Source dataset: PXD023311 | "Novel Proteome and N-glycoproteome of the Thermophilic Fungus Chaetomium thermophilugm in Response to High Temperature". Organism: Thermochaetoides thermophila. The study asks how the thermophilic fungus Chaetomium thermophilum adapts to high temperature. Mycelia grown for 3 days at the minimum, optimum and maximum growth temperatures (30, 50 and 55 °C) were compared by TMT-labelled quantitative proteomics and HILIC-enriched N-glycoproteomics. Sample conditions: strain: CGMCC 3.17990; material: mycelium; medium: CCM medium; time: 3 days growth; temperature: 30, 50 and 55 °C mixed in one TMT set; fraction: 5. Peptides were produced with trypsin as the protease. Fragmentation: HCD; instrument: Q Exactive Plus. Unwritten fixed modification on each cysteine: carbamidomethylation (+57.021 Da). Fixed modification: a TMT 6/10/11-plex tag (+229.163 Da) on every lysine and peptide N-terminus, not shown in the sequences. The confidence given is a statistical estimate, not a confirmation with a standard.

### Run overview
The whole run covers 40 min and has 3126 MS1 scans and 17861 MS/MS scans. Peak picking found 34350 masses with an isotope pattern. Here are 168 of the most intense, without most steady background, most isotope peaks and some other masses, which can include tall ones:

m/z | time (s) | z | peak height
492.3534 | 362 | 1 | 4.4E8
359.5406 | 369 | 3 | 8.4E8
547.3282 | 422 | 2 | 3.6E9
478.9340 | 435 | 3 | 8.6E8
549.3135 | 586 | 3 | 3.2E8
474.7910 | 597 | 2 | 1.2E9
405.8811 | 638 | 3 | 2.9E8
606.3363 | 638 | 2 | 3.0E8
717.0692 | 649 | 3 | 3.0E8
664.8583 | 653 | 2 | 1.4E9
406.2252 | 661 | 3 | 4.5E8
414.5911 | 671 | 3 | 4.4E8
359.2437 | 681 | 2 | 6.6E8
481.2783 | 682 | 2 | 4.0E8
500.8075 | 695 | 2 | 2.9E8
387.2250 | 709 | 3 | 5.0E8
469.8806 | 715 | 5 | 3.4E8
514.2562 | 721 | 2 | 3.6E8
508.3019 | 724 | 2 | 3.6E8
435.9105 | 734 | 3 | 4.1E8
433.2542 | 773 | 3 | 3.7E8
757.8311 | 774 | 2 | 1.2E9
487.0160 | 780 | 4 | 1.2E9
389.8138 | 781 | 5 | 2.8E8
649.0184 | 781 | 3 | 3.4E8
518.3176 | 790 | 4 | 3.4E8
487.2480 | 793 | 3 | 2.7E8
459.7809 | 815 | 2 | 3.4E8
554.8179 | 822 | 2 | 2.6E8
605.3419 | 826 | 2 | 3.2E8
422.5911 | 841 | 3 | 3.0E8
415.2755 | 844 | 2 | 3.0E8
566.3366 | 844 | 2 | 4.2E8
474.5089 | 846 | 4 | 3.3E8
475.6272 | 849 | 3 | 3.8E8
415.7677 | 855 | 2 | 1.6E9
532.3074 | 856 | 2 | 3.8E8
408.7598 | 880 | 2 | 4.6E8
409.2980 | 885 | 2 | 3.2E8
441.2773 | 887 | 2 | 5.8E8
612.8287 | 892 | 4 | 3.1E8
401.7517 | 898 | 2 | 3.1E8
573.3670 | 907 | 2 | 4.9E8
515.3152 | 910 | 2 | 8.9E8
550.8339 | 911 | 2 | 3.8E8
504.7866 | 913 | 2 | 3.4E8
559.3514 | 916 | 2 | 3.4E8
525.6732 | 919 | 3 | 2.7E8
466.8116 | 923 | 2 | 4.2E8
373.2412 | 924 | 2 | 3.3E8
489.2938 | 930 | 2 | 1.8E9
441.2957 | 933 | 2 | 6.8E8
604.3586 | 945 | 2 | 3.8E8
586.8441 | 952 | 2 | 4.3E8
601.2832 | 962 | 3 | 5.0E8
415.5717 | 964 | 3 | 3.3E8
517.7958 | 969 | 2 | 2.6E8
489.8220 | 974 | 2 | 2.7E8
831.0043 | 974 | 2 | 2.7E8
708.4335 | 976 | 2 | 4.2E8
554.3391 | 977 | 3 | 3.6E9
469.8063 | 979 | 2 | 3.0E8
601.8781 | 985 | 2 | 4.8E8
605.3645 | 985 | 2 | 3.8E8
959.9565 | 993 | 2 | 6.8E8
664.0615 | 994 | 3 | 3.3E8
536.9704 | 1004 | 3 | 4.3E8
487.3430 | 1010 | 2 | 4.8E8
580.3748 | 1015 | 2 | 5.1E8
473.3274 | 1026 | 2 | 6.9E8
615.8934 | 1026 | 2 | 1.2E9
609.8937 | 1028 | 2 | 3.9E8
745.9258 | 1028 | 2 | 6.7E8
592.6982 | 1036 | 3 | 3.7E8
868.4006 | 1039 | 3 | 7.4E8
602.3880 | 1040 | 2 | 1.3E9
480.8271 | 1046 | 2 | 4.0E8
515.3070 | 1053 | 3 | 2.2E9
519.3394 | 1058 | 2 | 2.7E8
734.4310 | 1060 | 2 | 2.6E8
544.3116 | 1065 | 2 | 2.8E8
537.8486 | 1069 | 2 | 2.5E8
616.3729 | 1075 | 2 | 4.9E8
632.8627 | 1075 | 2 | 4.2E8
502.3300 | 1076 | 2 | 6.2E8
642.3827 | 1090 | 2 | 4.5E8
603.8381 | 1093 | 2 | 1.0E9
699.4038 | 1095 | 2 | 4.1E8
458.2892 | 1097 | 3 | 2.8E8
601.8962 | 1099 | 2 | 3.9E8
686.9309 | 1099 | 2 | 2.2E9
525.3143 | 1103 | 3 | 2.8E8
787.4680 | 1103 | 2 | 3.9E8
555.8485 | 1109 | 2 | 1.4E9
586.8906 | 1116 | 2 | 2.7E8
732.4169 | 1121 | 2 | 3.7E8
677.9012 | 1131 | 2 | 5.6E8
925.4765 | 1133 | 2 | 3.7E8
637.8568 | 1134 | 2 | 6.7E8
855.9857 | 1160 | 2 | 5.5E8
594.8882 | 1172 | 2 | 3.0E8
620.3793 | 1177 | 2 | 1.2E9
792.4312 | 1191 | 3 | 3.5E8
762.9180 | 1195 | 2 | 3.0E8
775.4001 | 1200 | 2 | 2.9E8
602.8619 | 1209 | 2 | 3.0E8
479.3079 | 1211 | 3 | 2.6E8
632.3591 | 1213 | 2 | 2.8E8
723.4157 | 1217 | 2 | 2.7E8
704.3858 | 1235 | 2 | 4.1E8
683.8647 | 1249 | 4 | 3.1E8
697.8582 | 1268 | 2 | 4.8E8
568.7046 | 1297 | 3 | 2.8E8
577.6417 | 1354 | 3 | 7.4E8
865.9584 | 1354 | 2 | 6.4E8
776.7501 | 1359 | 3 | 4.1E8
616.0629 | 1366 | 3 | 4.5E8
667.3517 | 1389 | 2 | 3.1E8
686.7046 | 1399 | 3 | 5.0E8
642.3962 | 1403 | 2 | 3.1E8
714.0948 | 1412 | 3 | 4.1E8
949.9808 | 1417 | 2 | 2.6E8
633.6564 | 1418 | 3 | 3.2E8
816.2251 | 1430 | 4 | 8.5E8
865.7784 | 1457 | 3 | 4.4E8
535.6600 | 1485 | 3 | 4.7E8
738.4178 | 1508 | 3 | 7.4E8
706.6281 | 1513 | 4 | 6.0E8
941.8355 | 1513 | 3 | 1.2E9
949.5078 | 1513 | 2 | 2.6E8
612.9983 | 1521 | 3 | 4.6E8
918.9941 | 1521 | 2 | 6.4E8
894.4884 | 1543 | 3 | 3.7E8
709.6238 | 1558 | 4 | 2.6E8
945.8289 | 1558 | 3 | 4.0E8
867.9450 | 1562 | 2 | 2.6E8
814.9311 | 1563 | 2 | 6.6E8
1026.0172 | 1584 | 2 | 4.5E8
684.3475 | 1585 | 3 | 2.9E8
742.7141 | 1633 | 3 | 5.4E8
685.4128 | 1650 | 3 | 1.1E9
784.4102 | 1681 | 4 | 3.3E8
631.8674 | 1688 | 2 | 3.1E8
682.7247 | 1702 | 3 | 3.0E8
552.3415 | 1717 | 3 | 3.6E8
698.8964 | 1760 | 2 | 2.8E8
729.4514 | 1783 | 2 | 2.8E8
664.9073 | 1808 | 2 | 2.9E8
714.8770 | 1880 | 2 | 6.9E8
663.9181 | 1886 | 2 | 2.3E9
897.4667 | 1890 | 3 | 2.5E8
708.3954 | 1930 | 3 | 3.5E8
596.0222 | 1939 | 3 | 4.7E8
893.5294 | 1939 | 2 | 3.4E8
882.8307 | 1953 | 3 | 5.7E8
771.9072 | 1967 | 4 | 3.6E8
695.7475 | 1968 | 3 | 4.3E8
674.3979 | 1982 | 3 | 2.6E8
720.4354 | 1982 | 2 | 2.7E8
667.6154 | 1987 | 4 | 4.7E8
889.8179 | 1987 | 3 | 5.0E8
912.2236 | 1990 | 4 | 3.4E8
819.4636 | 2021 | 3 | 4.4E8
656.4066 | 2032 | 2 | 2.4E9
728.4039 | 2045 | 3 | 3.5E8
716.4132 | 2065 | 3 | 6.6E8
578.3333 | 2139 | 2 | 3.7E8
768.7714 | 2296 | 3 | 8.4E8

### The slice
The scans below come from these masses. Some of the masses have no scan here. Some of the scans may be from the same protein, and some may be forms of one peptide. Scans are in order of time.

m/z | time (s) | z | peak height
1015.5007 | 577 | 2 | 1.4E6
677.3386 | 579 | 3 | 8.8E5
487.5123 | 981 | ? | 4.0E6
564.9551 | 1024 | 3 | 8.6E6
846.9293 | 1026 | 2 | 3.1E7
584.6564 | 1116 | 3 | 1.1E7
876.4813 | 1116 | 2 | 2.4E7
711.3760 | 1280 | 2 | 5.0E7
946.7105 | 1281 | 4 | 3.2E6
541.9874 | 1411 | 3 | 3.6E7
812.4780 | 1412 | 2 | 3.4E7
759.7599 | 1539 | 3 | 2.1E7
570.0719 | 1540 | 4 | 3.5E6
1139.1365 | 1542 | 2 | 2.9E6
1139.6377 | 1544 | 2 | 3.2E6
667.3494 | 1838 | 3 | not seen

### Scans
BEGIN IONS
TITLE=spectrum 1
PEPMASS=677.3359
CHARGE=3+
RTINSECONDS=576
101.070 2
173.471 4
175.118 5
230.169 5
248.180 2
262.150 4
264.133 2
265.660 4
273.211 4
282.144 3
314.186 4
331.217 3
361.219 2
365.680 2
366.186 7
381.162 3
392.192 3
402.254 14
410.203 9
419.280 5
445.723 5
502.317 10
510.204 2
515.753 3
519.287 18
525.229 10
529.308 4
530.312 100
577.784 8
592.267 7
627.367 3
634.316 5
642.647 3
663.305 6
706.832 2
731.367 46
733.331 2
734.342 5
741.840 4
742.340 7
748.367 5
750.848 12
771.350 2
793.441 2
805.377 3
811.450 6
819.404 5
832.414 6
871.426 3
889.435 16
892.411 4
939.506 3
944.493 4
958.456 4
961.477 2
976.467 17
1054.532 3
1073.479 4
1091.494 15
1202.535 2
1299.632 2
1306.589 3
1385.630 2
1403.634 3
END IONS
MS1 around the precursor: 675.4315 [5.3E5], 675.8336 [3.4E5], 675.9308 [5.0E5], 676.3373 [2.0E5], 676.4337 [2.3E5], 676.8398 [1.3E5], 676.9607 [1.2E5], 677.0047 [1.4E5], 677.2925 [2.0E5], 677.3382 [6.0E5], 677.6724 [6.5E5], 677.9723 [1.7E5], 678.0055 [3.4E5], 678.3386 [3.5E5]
Sequence: TAQPPSQDSGTPDSAVSR (confidence 0.99)
Peak assignments:
  175.118 y1 +R
  262.150 y2 +S
  361.219 y3 +V
  519.287 y5 +SA
  634.316 y6 +D
  731.367 y7 +P
  366.186 y7 2+
  832.414 y8 +T
  889.435 y9 +G
  976.467 y10 +S
  1091.494 y11 +D
  1306.589 y13 +SQ
  1403.634 y14 +P
  750.848 y15 2+ +P
  331.217 b1 +T
  402.254 b2 +A
  530.312 b3 +Q
  627.367 b4 +P
  811.450 b6 +PS
  939.506 b7 +Q
  1054.532 b8 +D
  1299.632 b11 +SGT
  871.426 y9-H2O
  958.456 y10-H2O
  1073.479 y11-H2O
  1202.535 y12-NH3
  1385.630 y14-H2O
  741.840 y15-H2O 2+
  742.340 y15-NH3 2+
  793.441 b6-H2O
  502.317 a3
  264.133 internal PPS-H2O
  282.144 internal PPS
  410.203 internal QPPS
  525.229 internal PPSQD
  101.070 imm(Q)
  230.169 cleaved tag

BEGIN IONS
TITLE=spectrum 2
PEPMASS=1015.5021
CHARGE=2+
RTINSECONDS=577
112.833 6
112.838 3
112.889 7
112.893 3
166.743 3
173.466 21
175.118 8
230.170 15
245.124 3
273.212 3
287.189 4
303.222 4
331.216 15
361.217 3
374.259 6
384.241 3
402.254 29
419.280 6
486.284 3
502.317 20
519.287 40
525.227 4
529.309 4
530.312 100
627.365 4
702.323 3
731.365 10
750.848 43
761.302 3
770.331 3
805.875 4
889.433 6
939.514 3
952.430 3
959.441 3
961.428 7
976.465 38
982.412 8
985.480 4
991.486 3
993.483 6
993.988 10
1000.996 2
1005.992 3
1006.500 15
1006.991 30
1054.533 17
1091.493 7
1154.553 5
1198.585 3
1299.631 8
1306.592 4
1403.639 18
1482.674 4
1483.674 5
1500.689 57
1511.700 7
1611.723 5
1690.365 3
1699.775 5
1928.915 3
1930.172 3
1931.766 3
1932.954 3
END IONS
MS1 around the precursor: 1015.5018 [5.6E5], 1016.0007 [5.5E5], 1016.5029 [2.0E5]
The same neutral mass as scan 1, in a different charge state and at about the same time. Shared peaks include scan 1's y5, y7, y9, y10, y11, y13, y14 and y15 2+.
Sequence: TAQPPSQDSGTPDSAVSR (confidence 0.99)
Peak assignments:
  175.118 y1 +R
  361.217 y3 +VS
  519.287 y5 +SA
  731.365 y7 +PD
  889.433 y9 +GT
  976.465 y10 +S
  1091.493 y11 +D
  1306.592 y13 +SQ
  1403.639 y14 +P
  702.323 y14 2+
  1500.689 y15 +P
  750.848 y15 2+
  1699.775 y17 +AQ
  331.216 b1 +T
  402.254 b2 +A
  530.312 b3 +Q
  627.365 b4 +P
  939.514 b7 +PSQ
  1054.533 b8 +D
  1198.585 b10 +SG
  1299.631 b11 +T
  1511.700 b13 +PD
  245.124 y2-NH3
  959.441 y10-NH3
  1482.674 y15-H2O
  1483.674 y15-NH3
  1611.723 y16-NH3
  805.875 y16-H2O 2+
  384.241 b2-H2O
  303.222 a1
  374.259 a2
  502.317 a3
  1006.500 precursor-H2O 2+
  1006.991 precursor-NH3 2+
  525.227 internal PPSQD
  230.170 cleaved tag

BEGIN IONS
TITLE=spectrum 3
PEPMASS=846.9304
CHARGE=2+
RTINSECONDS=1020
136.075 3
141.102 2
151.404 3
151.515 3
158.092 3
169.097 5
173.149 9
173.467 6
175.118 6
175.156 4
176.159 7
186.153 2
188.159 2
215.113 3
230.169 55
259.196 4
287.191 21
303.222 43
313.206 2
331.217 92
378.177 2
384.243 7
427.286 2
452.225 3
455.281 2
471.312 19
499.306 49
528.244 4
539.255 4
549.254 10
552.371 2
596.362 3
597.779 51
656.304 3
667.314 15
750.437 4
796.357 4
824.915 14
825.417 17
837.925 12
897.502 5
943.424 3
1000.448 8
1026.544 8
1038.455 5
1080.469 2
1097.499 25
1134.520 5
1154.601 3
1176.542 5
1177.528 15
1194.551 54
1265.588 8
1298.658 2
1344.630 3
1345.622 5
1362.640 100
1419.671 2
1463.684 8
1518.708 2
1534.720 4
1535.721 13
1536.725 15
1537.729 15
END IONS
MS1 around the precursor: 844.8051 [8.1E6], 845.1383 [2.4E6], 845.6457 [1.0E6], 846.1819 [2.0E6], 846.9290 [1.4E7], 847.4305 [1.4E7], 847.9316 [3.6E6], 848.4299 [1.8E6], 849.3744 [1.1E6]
Sequence: TPAPPGFEQSGYGR (confidence 0.99)
Peak assignments:
  175.118 y1 +R
  452.225 y4 +GYG
  539.255 y5 +S
  667.314 y6 +Q
  796.357 y7 +E
  943.424 y8 +F
  1000.448 y9 +G
  1097.499 y10 +P
  549.254 y10 2+
  1194.551 y11 +P
  597.779 y11 2+
  1265.588 y12 +A
  1362.640 y13 +P
  331.217 b1 +T
  499.306 b3 +PA
  596.362 b4 +P
  750.437 b6 +PG
  897.502 b7 +F
  1026.544 b8 +E
  1154.601 b9 +Q
  1298.658 b11 +SG
  158.092 y1-NH3
  215.113 y2-NH3
  378.177 y3-NH3
  1080.469 y10-NH3
  1176.542 y11-H2O
  1177.528 y11-NH3
  1344.630 y13-H2O
  1345.622 y13-NH3
  303.222 a1
  471.312 a3
  837.925 precursor-H2O 2+
  141.102 internal PA-CO
  169.097 internal PA
  528.244 internal PPGFE
  656.304 internal PPGFEQ
  136.075 imm(Y)
  230.169 cleaved tag

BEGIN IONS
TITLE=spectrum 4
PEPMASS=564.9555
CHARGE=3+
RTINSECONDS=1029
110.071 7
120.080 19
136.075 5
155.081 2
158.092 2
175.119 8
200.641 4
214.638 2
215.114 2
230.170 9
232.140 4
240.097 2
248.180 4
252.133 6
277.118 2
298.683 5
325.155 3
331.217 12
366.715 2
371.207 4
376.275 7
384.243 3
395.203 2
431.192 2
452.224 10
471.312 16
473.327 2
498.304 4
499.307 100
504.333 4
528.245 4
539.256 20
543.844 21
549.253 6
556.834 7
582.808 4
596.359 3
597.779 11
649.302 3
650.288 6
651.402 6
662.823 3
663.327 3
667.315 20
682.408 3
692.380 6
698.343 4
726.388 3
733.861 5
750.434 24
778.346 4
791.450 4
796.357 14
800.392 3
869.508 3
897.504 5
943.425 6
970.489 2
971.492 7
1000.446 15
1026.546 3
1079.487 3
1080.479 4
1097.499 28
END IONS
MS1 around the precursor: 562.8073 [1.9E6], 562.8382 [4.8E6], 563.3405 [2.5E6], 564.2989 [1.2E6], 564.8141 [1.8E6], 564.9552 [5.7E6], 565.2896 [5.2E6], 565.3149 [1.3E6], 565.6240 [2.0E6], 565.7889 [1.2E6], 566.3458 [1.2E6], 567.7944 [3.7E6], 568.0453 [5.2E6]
The same neutral mass as scan 3, at another charge and at about the same time. Recurring here: that scan's y5, y6, y7, y8, y9, y10, y10 2+ and y11 2+.
Sequence: TPAPPGFEQSGYGR (confidence 0.99)
Peak assignments:
  175.119 y1 +R
  232.140 y2 +G
  395.203 y3 +Y
  452.224 y4 +G
  539.256 y5 +S
  667.315 y6 +Q
  796.357 y7 +E
  943.425 y8 +F
  1000.446 y9 +G
  1097.499 y10 +P
  549.253 y10 2+
  597.779 y11 2+ +P
  331.217 b1 +T
  499.307 b3 +PA
  596.359 b4 +P
  750.434 b6 +PG
  897.504 b7 +F
  1026.546 b8 +E
  158.092 y1-NH3
  215.114 y2-NH3
  649.302 y6-H2O
  650.288 y6-NH3
  325.155 y6-H2O 2+
  778.346 y7-H2O
  1079.487 y10-H2O
  1080.479 y10-NH3
  471.312 a3
  869.508 a7
  155.081 internal PG
  252.133 internal PPG
  277.118 internal FE
  431.192 internal PGFE
  528.245 internal PPGFE
  120.080 imm(F)
  136.075 imm(Y)
  230.170 cleaved tag

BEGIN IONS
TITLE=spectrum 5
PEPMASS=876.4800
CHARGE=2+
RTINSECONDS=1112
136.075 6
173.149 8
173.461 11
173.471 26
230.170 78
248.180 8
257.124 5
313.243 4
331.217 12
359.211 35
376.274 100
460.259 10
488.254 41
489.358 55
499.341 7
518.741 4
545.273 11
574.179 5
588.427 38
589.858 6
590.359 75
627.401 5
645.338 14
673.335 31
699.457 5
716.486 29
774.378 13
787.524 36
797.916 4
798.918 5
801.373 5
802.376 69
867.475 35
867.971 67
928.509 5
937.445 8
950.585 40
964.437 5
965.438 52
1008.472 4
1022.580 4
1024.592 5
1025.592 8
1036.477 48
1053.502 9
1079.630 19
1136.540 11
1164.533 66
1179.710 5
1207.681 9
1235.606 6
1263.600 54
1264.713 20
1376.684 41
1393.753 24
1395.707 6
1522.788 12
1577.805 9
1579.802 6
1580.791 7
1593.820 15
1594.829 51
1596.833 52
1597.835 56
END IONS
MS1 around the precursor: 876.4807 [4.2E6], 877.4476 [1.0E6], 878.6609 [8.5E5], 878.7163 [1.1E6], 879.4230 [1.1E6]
Sequence: EEGQEYAQVIK (confidence 0.99)
Peak assignments:
  376.274 y1 +K
  489.358 y2 +I
  588.427 y3 +V
  716.486 y4 +Q
  787.524 y5 +A
  950.585 y6 +Y
  1079.630 y7 +E
  1207.681 y8 +Q
  1264.713 y9 +G
  1393.753 y10 +E
  359.211 b1 +E
  488.254 b2 +E
  545.273 b3 +G
  673.335 b4 +Q
  802.376 b5 +E
  965.438 b6 +Y
  1036.477 b7 +A
  1164.533 b8 +Q
  1263.600 b9 +V
  1376.684 b10 +I
  699.457 y4-NH3
  331.217 a1
  460.259 a2
  645.338 a4
  774.378 a5
  937.445 a6
  1136.540 a8
  1235.606 a9
  867.475 precursor-H2O 2+
  867.971 precursor-NH3 2+
  136.075 imm(Y)
  230.170 cleaved tag

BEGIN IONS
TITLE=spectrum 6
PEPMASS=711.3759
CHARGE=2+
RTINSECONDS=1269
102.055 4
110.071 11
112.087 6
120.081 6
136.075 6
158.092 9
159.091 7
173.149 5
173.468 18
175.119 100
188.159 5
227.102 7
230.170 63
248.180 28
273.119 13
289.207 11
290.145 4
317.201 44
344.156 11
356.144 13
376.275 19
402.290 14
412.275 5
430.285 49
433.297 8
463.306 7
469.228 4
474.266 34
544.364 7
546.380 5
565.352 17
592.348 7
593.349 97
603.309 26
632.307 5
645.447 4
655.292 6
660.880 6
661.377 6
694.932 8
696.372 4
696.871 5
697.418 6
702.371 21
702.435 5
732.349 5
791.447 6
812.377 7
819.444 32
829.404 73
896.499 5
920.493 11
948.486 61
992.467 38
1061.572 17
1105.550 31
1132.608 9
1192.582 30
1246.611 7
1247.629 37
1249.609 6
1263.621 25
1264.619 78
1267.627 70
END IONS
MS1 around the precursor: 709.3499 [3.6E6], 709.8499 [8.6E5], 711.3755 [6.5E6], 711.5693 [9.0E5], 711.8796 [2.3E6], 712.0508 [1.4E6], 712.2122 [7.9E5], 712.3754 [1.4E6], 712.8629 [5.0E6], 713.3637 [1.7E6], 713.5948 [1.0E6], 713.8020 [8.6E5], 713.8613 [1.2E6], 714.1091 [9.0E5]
Sequence: SLYPEELADR (confidence 0.99)
Peak assignments:
  175.119 y1 +R
  290.145 y2 +D
  474.266 y4 +LA
  603.309 y5 +E
  732.349 y6 +E
  829.404 y7 +P
  992.467 y8 +Y
  1105.550 y9 +L
  317.201 b1 +S
  430.285 b2 +L
  593.349 b3 +Y
  819.444 b5 +PE
  948.486 b6 +E
  1061.572 b7 +L
  1132.608 b8 +A
  1247.629 b9 +D
  158.092 y1-NH3
  273.119 y2-NH3
  344.156 y3-NH3
  812.377 y7-NH3
  412.275 b2-H2O
  289.207 a1
  402.290 a2
  565.352 a3
  791.447 a5
  920.493 a6
  702.371 precursor-H2O 2+
  227.102 internal PE
  356.144 internal PEE
  469.228 internal PEEL
  655.292 internal PEELAD
  102.055 imm(E)
  112.087 imm(R-NH3)
  136.075 imm(Y)
  230.170 cleaved tag

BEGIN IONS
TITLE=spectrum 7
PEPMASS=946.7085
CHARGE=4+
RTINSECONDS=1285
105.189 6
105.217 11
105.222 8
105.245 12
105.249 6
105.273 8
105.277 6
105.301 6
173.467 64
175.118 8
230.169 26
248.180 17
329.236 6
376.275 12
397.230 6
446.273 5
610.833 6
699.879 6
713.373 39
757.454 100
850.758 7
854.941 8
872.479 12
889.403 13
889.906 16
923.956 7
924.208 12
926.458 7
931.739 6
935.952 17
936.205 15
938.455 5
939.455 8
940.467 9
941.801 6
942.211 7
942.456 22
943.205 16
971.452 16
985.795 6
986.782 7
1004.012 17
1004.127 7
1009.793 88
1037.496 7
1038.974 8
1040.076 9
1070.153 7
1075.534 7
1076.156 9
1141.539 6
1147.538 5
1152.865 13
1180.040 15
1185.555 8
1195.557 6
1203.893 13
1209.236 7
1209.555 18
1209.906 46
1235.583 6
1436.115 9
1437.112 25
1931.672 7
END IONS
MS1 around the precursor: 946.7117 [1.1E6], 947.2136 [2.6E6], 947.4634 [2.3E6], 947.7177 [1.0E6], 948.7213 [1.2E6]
Sequence: VESESCFKPNALADREEECSDDPTITLGR (confidence 0.90)
Peak assignments:
  175.118 y1 +R
  446.273 y4 +TLG
  757.454 y7 +PTI
  872.479 y8 +D
  889.403 y15 2+
  1038.974 y18 2+ +LAD
  1180.040 y21 2+ +PNA
  1037.496 y25 3+
  329.236 b1 +V
  713.373 b8 2+
  1004.012 b14 2+
  850.758 b18 3+
  971.452 b21 3+ +CSD
  1009.793 b22 3+ +D
  1203.893 b28 3+
  942.211 precursor-H2O 4+
  942.456 precursor-NH3 4+
  230.169 cleaved tag
  889.906 y15 2+ 13C

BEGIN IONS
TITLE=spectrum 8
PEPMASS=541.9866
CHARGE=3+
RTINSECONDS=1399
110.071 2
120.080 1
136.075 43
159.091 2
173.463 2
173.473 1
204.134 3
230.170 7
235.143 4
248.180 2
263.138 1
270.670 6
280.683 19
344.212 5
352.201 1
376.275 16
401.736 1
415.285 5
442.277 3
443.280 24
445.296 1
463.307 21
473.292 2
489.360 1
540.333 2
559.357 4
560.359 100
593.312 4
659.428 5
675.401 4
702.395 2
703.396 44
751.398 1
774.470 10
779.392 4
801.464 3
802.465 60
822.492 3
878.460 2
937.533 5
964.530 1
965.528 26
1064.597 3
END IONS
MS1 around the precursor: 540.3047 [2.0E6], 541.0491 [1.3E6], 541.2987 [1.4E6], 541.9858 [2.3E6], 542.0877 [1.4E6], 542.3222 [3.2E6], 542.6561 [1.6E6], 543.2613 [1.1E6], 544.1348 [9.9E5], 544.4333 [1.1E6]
Sequence: NVPYVYVPSK (confidence 0.99)
Peak assignments:
  376.275 y1 +K
  463.307 y2 +S
  560.359 y3 +P
  280.683 y3 2+
  659.428 y4 +V
  822.492 y5 +Y
  344.212 b1 +N
  443.280 b2 +V
  540.333 b3 +P
  703.396 b4 +Y
  802.465 b5 +V
  965.528 b6 +Y
  1064.597 b7 +V
  445.296 y2-H2O
  415.285 a2
  675.401 a4
  774.470 a5
  937.533 a6
  235.143 internal YV-CO
  263.138 internal YV
  136.075 imm(Y)
  230.170 cleaved tag

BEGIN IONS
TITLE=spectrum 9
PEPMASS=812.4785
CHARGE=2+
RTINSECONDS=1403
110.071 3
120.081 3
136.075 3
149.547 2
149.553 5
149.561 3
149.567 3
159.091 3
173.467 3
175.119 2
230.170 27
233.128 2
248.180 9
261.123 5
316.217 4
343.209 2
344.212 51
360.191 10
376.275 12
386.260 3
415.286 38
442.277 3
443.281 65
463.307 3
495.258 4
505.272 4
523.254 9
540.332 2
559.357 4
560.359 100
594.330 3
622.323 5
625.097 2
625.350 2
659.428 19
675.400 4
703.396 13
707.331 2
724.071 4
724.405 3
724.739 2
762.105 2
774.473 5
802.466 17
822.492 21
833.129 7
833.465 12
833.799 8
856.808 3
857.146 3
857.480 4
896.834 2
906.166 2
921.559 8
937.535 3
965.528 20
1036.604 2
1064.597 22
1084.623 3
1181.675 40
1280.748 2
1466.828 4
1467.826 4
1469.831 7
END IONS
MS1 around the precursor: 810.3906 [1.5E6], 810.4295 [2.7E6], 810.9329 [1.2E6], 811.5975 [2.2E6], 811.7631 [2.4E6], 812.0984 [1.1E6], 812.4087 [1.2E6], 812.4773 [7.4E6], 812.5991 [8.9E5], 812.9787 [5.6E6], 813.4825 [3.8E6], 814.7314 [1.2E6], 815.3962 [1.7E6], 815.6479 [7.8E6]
The same neutral mass as scan 8, in a different charge state and at about the same time. Shared peaks include that scan's b5, b6, b7, y1, y2, y3, y4 and y5.
Sequence: NVPYVYVPSK (confidence 0.99)
Peak assignments:
  376.275 y1 +K
  463.307 y2 +S
  560.359 y3 +P
  659.428 y4 +V
  822.492 y5 +Y
  921.559 y6 +V
  1084.623 y7 +Y
  1181.675 y8 +P
  1280.748 y9 +V
  344.212 b1 +N
  443.281 b2 +V
  540.332 b3 +P
  703.396 b4 +Y
  802.466 b5 +V
  965.528 b6 +Y
  1064.597 b7 +V
  316.217 a1
  415.286 a2
  675.400 a4
  774.473 a5
  937.535 a6
  1036.604 a7
  233.128 internal PY-CO
  261.123 internal PY
  360.191 internal VPY
  523.254 internal PYVY
  622.323 internal PYVYV
  136.075 imm(Y)
  230.170 cleaved tag

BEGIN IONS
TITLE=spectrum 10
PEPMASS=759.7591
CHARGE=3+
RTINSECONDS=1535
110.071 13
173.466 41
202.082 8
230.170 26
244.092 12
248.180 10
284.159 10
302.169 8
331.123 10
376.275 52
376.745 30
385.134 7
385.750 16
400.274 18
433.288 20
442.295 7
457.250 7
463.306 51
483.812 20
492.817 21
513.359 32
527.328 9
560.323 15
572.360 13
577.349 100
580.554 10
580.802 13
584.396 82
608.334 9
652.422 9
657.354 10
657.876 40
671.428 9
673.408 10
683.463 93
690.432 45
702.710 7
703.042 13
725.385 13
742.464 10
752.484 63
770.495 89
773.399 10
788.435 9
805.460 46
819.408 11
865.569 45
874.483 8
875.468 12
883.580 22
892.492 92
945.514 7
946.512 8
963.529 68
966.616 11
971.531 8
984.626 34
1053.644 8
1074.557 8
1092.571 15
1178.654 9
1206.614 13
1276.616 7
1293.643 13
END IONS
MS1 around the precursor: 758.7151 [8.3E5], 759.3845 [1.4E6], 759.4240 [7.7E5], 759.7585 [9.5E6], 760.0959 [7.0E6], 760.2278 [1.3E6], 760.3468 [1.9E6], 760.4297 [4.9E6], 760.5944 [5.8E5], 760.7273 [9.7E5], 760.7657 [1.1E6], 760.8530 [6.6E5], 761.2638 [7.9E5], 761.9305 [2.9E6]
Sequence: AVIAVSLTSNEASDLNSK (confidence 0.99)
Peak assignments:
  376.275 y1 +K
  463.306 y2 +S
  577.349 y3 +N
  690.432 y4 +L
  805.460 y5 +D
  892.492 y6 +S
  963.529 y7 +A
  1092.571 y8 +E
  1206.614 y9 +N
  1293.643 y10 +S
  400.274 b2 +AV
  513.359 b3 +I
  584.396 b4 +A
  683.463 b5 +V
  770.495 b6 +S
  883.580 b7 +L
  984.626 b8 +T
  560.323 y3-NH3
  673.408 y4-NH3
  788.435 y5-NH3
  874.483 y6-H2O
  875.468 y6-NH3
  945.514 y7-H2O
  1074.557 y8-H2O
  1276.616 y10-NH3
  752.484 b6-H2O
  865.569 b7-H2O
  966.616 b8-H2O
  1053.644 b9-H2O
  202.082 internal SN
  244.092 internal NE
  284.159 internal SLT-H2O
  302.169 internal SLT
  331.123 internal SNE
  230.170 cleaved tag

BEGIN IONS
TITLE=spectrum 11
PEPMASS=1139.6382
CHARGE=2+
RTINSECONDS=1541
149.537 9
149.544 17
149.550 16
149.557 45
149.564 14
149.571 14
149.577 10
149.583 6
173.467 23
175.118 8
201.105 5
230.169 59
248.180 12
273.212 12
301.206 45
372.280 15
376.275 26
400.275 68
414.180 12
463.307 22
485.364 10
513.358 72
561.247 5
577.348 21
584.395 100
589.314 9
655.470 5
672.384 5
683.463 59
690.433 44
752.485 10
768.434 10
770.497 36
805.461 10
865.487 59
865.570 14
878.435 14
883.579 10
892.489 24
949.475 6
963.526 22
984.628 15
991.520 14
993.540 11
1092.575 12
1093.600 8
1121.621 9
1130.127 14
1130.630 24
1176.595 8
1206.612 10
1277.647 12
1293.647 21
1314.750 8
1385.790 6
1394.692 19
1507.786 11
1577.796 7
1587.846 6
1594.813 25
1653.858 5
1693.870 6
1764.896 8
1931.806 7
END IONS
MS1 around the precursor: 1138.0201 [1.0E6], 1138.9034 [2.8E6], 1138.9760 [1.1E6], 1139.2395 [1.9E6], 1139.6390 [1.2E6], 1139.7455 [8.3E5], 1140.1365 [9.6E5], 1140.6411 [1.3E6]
Sequence: AVIAVSLTSNEASDLNSK with an M+1 precursor (confidence 0.99)
Peak assignments:
  376.275 y1 +K
  463.307 y2 +S
  577.348 y3 +N
  690.433 y4 +L
  805.461 y5 +D
  892.489 y6 +S
  963.526 y7 +A
  1092.575 y8 +E
  1206.612 y9 +N
  1293.647 y10 +S
  1394.692 y11 +T
  1507.786 y12 +L
  1594.813 y13 +S
  1693.870 y14 +V
  1764.896 y15 +A
  301.206 b1 +A
  400.275 b2 +V
  513.358 b3 +I
  584.395 b4 +A
  683.463 b5 +V
  770.497 b6 +S
  883.579 b7 +L
  984.628 b8 +T
  1314.750 b11 +SNE
  1385.790 b12 +A
  1587.846 b14 +SD
  1577.796 y13-NH3
  752.485 b6-H2O
  865.570 b7-H2O
  273.212 a1
  372.280 a2
  485.364 a3
  655.470 a5
  1130.127 precursor-H2O 2+
  1130.630 precursor-NH3 2+
  230.169 cleaved tag

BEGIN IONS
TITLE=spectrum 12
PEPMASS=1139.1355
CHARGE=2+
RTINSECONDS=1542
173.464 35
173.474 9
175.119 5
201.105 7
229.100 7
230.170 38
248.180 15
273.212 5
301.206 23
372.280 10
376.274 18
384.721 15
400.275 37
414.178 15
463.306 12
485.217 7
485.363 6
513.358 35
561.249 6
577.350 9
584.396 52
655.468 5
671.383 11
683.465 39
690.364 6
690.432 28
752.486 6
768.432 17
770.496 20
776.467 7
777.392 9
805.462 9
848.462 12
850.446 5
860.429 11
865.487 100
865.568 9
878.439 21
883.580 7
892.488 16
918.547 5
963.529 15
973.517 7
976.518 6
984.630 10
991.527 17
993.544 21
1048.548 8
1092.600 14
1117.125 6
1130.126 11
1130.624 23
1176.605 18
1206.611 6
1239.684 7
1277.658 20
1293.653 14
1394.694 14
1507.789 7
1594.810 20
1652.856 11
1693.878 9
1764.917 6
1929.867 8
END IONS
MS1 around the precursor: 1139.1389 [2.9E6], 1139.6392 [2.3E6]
Same neutral mass as scan 10, in a different charge state and at about the same time. Shared peaks include that scan's y2, y3, y4, y5, y6, y7, y9 and y10.
Sequence: AVIAVSLTSNEASDLNSK (confidence 0.99)
Peak assignments:
  376.274 y1 +K
  463.306 y2 +S
  577.350 y3 +N
  690.432 y4 +L
  805.462 y5 +D
  892.488 y6 +S
  963.529 y7 +A
  1206.611 y9 +NE
  1293.653 y10 +S
  1394.694 y11 +T
  1507.789 y12 +L
  1594.810 y13 +S
  1693.878 y14 +V
  1764.917 y15 +A
  301.206 b1 +A
  400.275 b2 +V
  513.358 b3 +I
  584.396 b4 +A
  683.465 b5 +V
  770.496 b6 +S
  883.580 b7 +L
  984.630 b8 +T
  752.486 b6-H2O
  865.568 b7-H2O
  273.212 a1
  372.280 a2
  485.363 a3
  655.468 a5
  1130.126 precursor-H2O 2+
  1130.624 precursor-NH3 2+
  230.170 cleaved tag

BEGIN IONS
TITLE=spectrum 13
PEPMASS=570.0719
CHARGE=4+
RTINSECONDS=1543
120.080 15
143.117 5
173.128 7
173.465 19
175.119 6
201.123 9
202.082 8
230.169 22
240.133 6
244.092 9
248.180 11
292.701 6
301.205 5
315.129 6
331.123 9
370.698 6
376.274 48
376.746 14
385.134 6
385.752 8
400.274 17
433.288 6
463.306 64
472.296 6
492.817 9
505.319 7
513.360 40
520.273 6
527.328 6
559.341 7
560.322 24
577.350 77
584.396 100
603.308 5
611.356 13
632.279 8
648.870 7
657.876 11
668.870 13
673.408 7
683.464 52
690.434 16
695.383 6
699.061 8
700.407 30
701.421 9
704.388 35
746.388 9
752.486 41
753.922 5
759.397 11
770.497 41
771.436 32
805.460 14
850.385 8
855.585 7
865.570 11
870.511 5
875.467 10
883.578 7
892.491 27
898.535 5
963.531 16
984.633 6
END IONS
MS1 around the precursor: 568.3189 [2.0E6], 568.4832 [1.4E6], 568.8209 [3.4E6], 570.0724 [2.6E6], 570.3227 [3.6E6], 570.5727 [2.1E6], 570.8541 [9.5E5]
The same neutral mass as scan 12, in a different charge state and at about the same time. The peaks in common include that scan's b8, y1, y2, y3, y4, y5, y6 and y7.
Sequence: AVIAVSLTSNEASDLNSK (confidence 0.99)
Peak assignments:
  376.274 y1 +K
  463.306 y2 +S
  577.350 y3 +N
  690.434 y4 +L
  805.460 y5 +D
  892.491 y6 +S
  963.531 y7 +A
  301.205 b1 +A
  400.274 b2 +V
  513.360 b3 +I
  584.396 b4 +A
  683.464 b5 +V
  770.497 b6 +S
  883.578 b7 +L
  984.633 b8 +T
  559.341 y3-H2O
  560.322 y3-NH3
  673.408 y4-NH3
  875.467 y6-NH3
  752.486 b6-H2O
  865.570 b7-H2O
  855.585 a7
  173.128 internal SL-CO
  201.123 internal SL
  202.082 internal SN
  244.092 internal NE
  315.129 internal NEA
  331.123 internal SNE
  230.169 cleaved tag

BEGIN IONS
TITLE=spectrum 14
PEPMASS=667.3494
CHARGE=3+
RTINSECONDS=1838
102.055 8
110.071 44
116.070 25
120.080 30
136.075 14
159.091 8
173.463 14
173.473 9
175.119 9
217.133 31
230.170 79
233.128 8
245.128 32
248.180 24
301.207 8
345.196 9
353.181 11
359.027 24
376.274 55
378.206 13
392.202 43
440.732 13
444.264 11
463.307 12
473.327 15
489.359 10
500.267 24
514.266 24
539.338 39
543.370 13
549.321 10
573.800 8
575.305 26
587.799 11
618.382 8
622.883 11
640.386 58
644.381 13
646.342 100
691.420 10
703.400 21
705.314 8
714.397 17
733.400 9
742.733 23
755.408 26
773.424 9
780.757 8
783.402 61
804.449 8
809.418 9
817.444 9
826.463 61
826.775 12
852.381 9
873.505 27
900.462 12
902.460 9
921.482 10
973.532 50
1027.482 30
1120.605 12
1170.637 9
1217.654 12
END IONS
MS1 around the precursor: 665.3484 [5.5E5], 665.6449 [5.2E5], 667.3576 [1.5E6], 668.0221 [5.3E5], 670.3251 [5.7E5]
Sequence: DVMAHPFFWTYK (confidence 0.90)
Peak assignments:
  376.274 y1 +K
  539.338 y2 +Y
  640.386 y3 +T
  826.463 y4 +W
  973.532 y5 +F
  1120.605 y6 +F
  1217.654 y7 +P
  345.196 b1 +D
  444.264 b2 +V
  575.305 b3 +M
  646.342 b4 +A
  783.402 b5 +H
  392.202 b5 2+
  440.732 b6 2+ +P
  514.266 b7 2+ +F
  587.799 b8 2+ +F
  755.408 a5
  217.133 internal PF-CO
  245.128 internal PF
  110.071 imm(H)
  120.080 imm(F)
  136.075 imm(Y)
  159.091 imm(W)
  230.170 cleaved tag

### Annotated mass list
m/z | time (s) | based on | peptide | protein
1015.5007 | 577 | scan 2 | TAQPPSQDSGTPDSAVSR | non-specific serine/threonine protein kinase (G0RXT3)
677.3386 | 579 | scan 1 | TAQPPSQDSGTPDSAVSR | non-specific serine/threonine protein kinase (G0RXT3)
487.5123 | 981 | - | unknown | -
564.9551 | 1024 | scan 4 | TPAPPGFEQSGYGR | Putative NGG1 interacting factor (G0S2E4)
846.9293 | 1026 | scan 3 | TPAPPGFEQSGYGR | Putative NGG1 interacting factor (G0S2E4)
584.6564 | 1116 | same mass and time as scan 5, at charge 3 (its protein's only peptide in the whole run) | EEGQEYAQVIK | Eukaryotic translation initiation factor 1A (G0S174) (rests on one peptide)
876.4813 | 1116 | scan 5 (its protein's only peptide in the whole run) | EEGQEYAQVIK | Eukaryotic translation initiation factor 1A (G0S174) (rests on one peptide)
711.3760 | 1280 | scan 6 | SLYPEELADR | Putative NGG1 interacting factor (G0S2E4)
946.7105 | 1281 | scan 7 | VESESCFKPNALADREEECSDDPTITLGR | non-specific serine/threonine protein kinase (G0RXT3)
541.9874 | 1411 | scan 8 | NVPYVYVPSK | H/ACA ribonucleoprotein complex subunit 2 (G0SGM0)
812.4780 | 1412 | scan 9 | NVPYVYVPSK | H/ACA ribonucleoprotein complex subunit 2 (G0SGM0)
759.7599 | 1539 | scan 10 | AVIAVSLTSNEASDLNSK | H/ACA ribonucleoprotein complex subunit 2 (G0SGM0)
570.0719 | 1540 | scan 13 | AVIAVSLTSNEASDLNSK | H/ACA ribonucleoprotein complex subunit 2 (G0SGM0)
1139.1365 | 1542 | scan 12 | AVIAVSLTSNEASDLNSK | H/ACA ribonucleoprotein complex subunit 2 (G0SGM0)
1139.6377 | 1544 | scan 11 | AVIAVSLTSNEASDLNSK with an M+1 precursor | H/ACA ribonucleoprotein complex subunit 2 (G0SGM0)
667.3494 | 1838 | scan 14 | DVMAHPFFWTYK | non-specific serine/threonine protein kinase (G0RXT3)

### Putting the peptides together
- Scans 1, 2, 7 and 14: 3 peptides of non-specific serine/threonine protein kinase (CTHT_0000300, G0RXT3, Chaetomium thermophilum). These scans cover residues 307-335, 691-708 and 1104-1115 of its 1250 residues.
- Scans 3, 4 and 6: 2 peptides of Putative NGG1 interacting factor (CTHT_0016940, G0S2E4, Chaetomium thermophilum). These scans cover residues 19-28 and 147-160 of its 295 residues.
- Scans 8, 9, 10, 11, 12 and 13: 2 peptides of H/ACA ribonucleoprotein complex subunit 2 (CTHT_0066810, G0SGM0, Chaetomium thermophilum). These scans cover residues 76-85 and 97-114 of its 127 residues.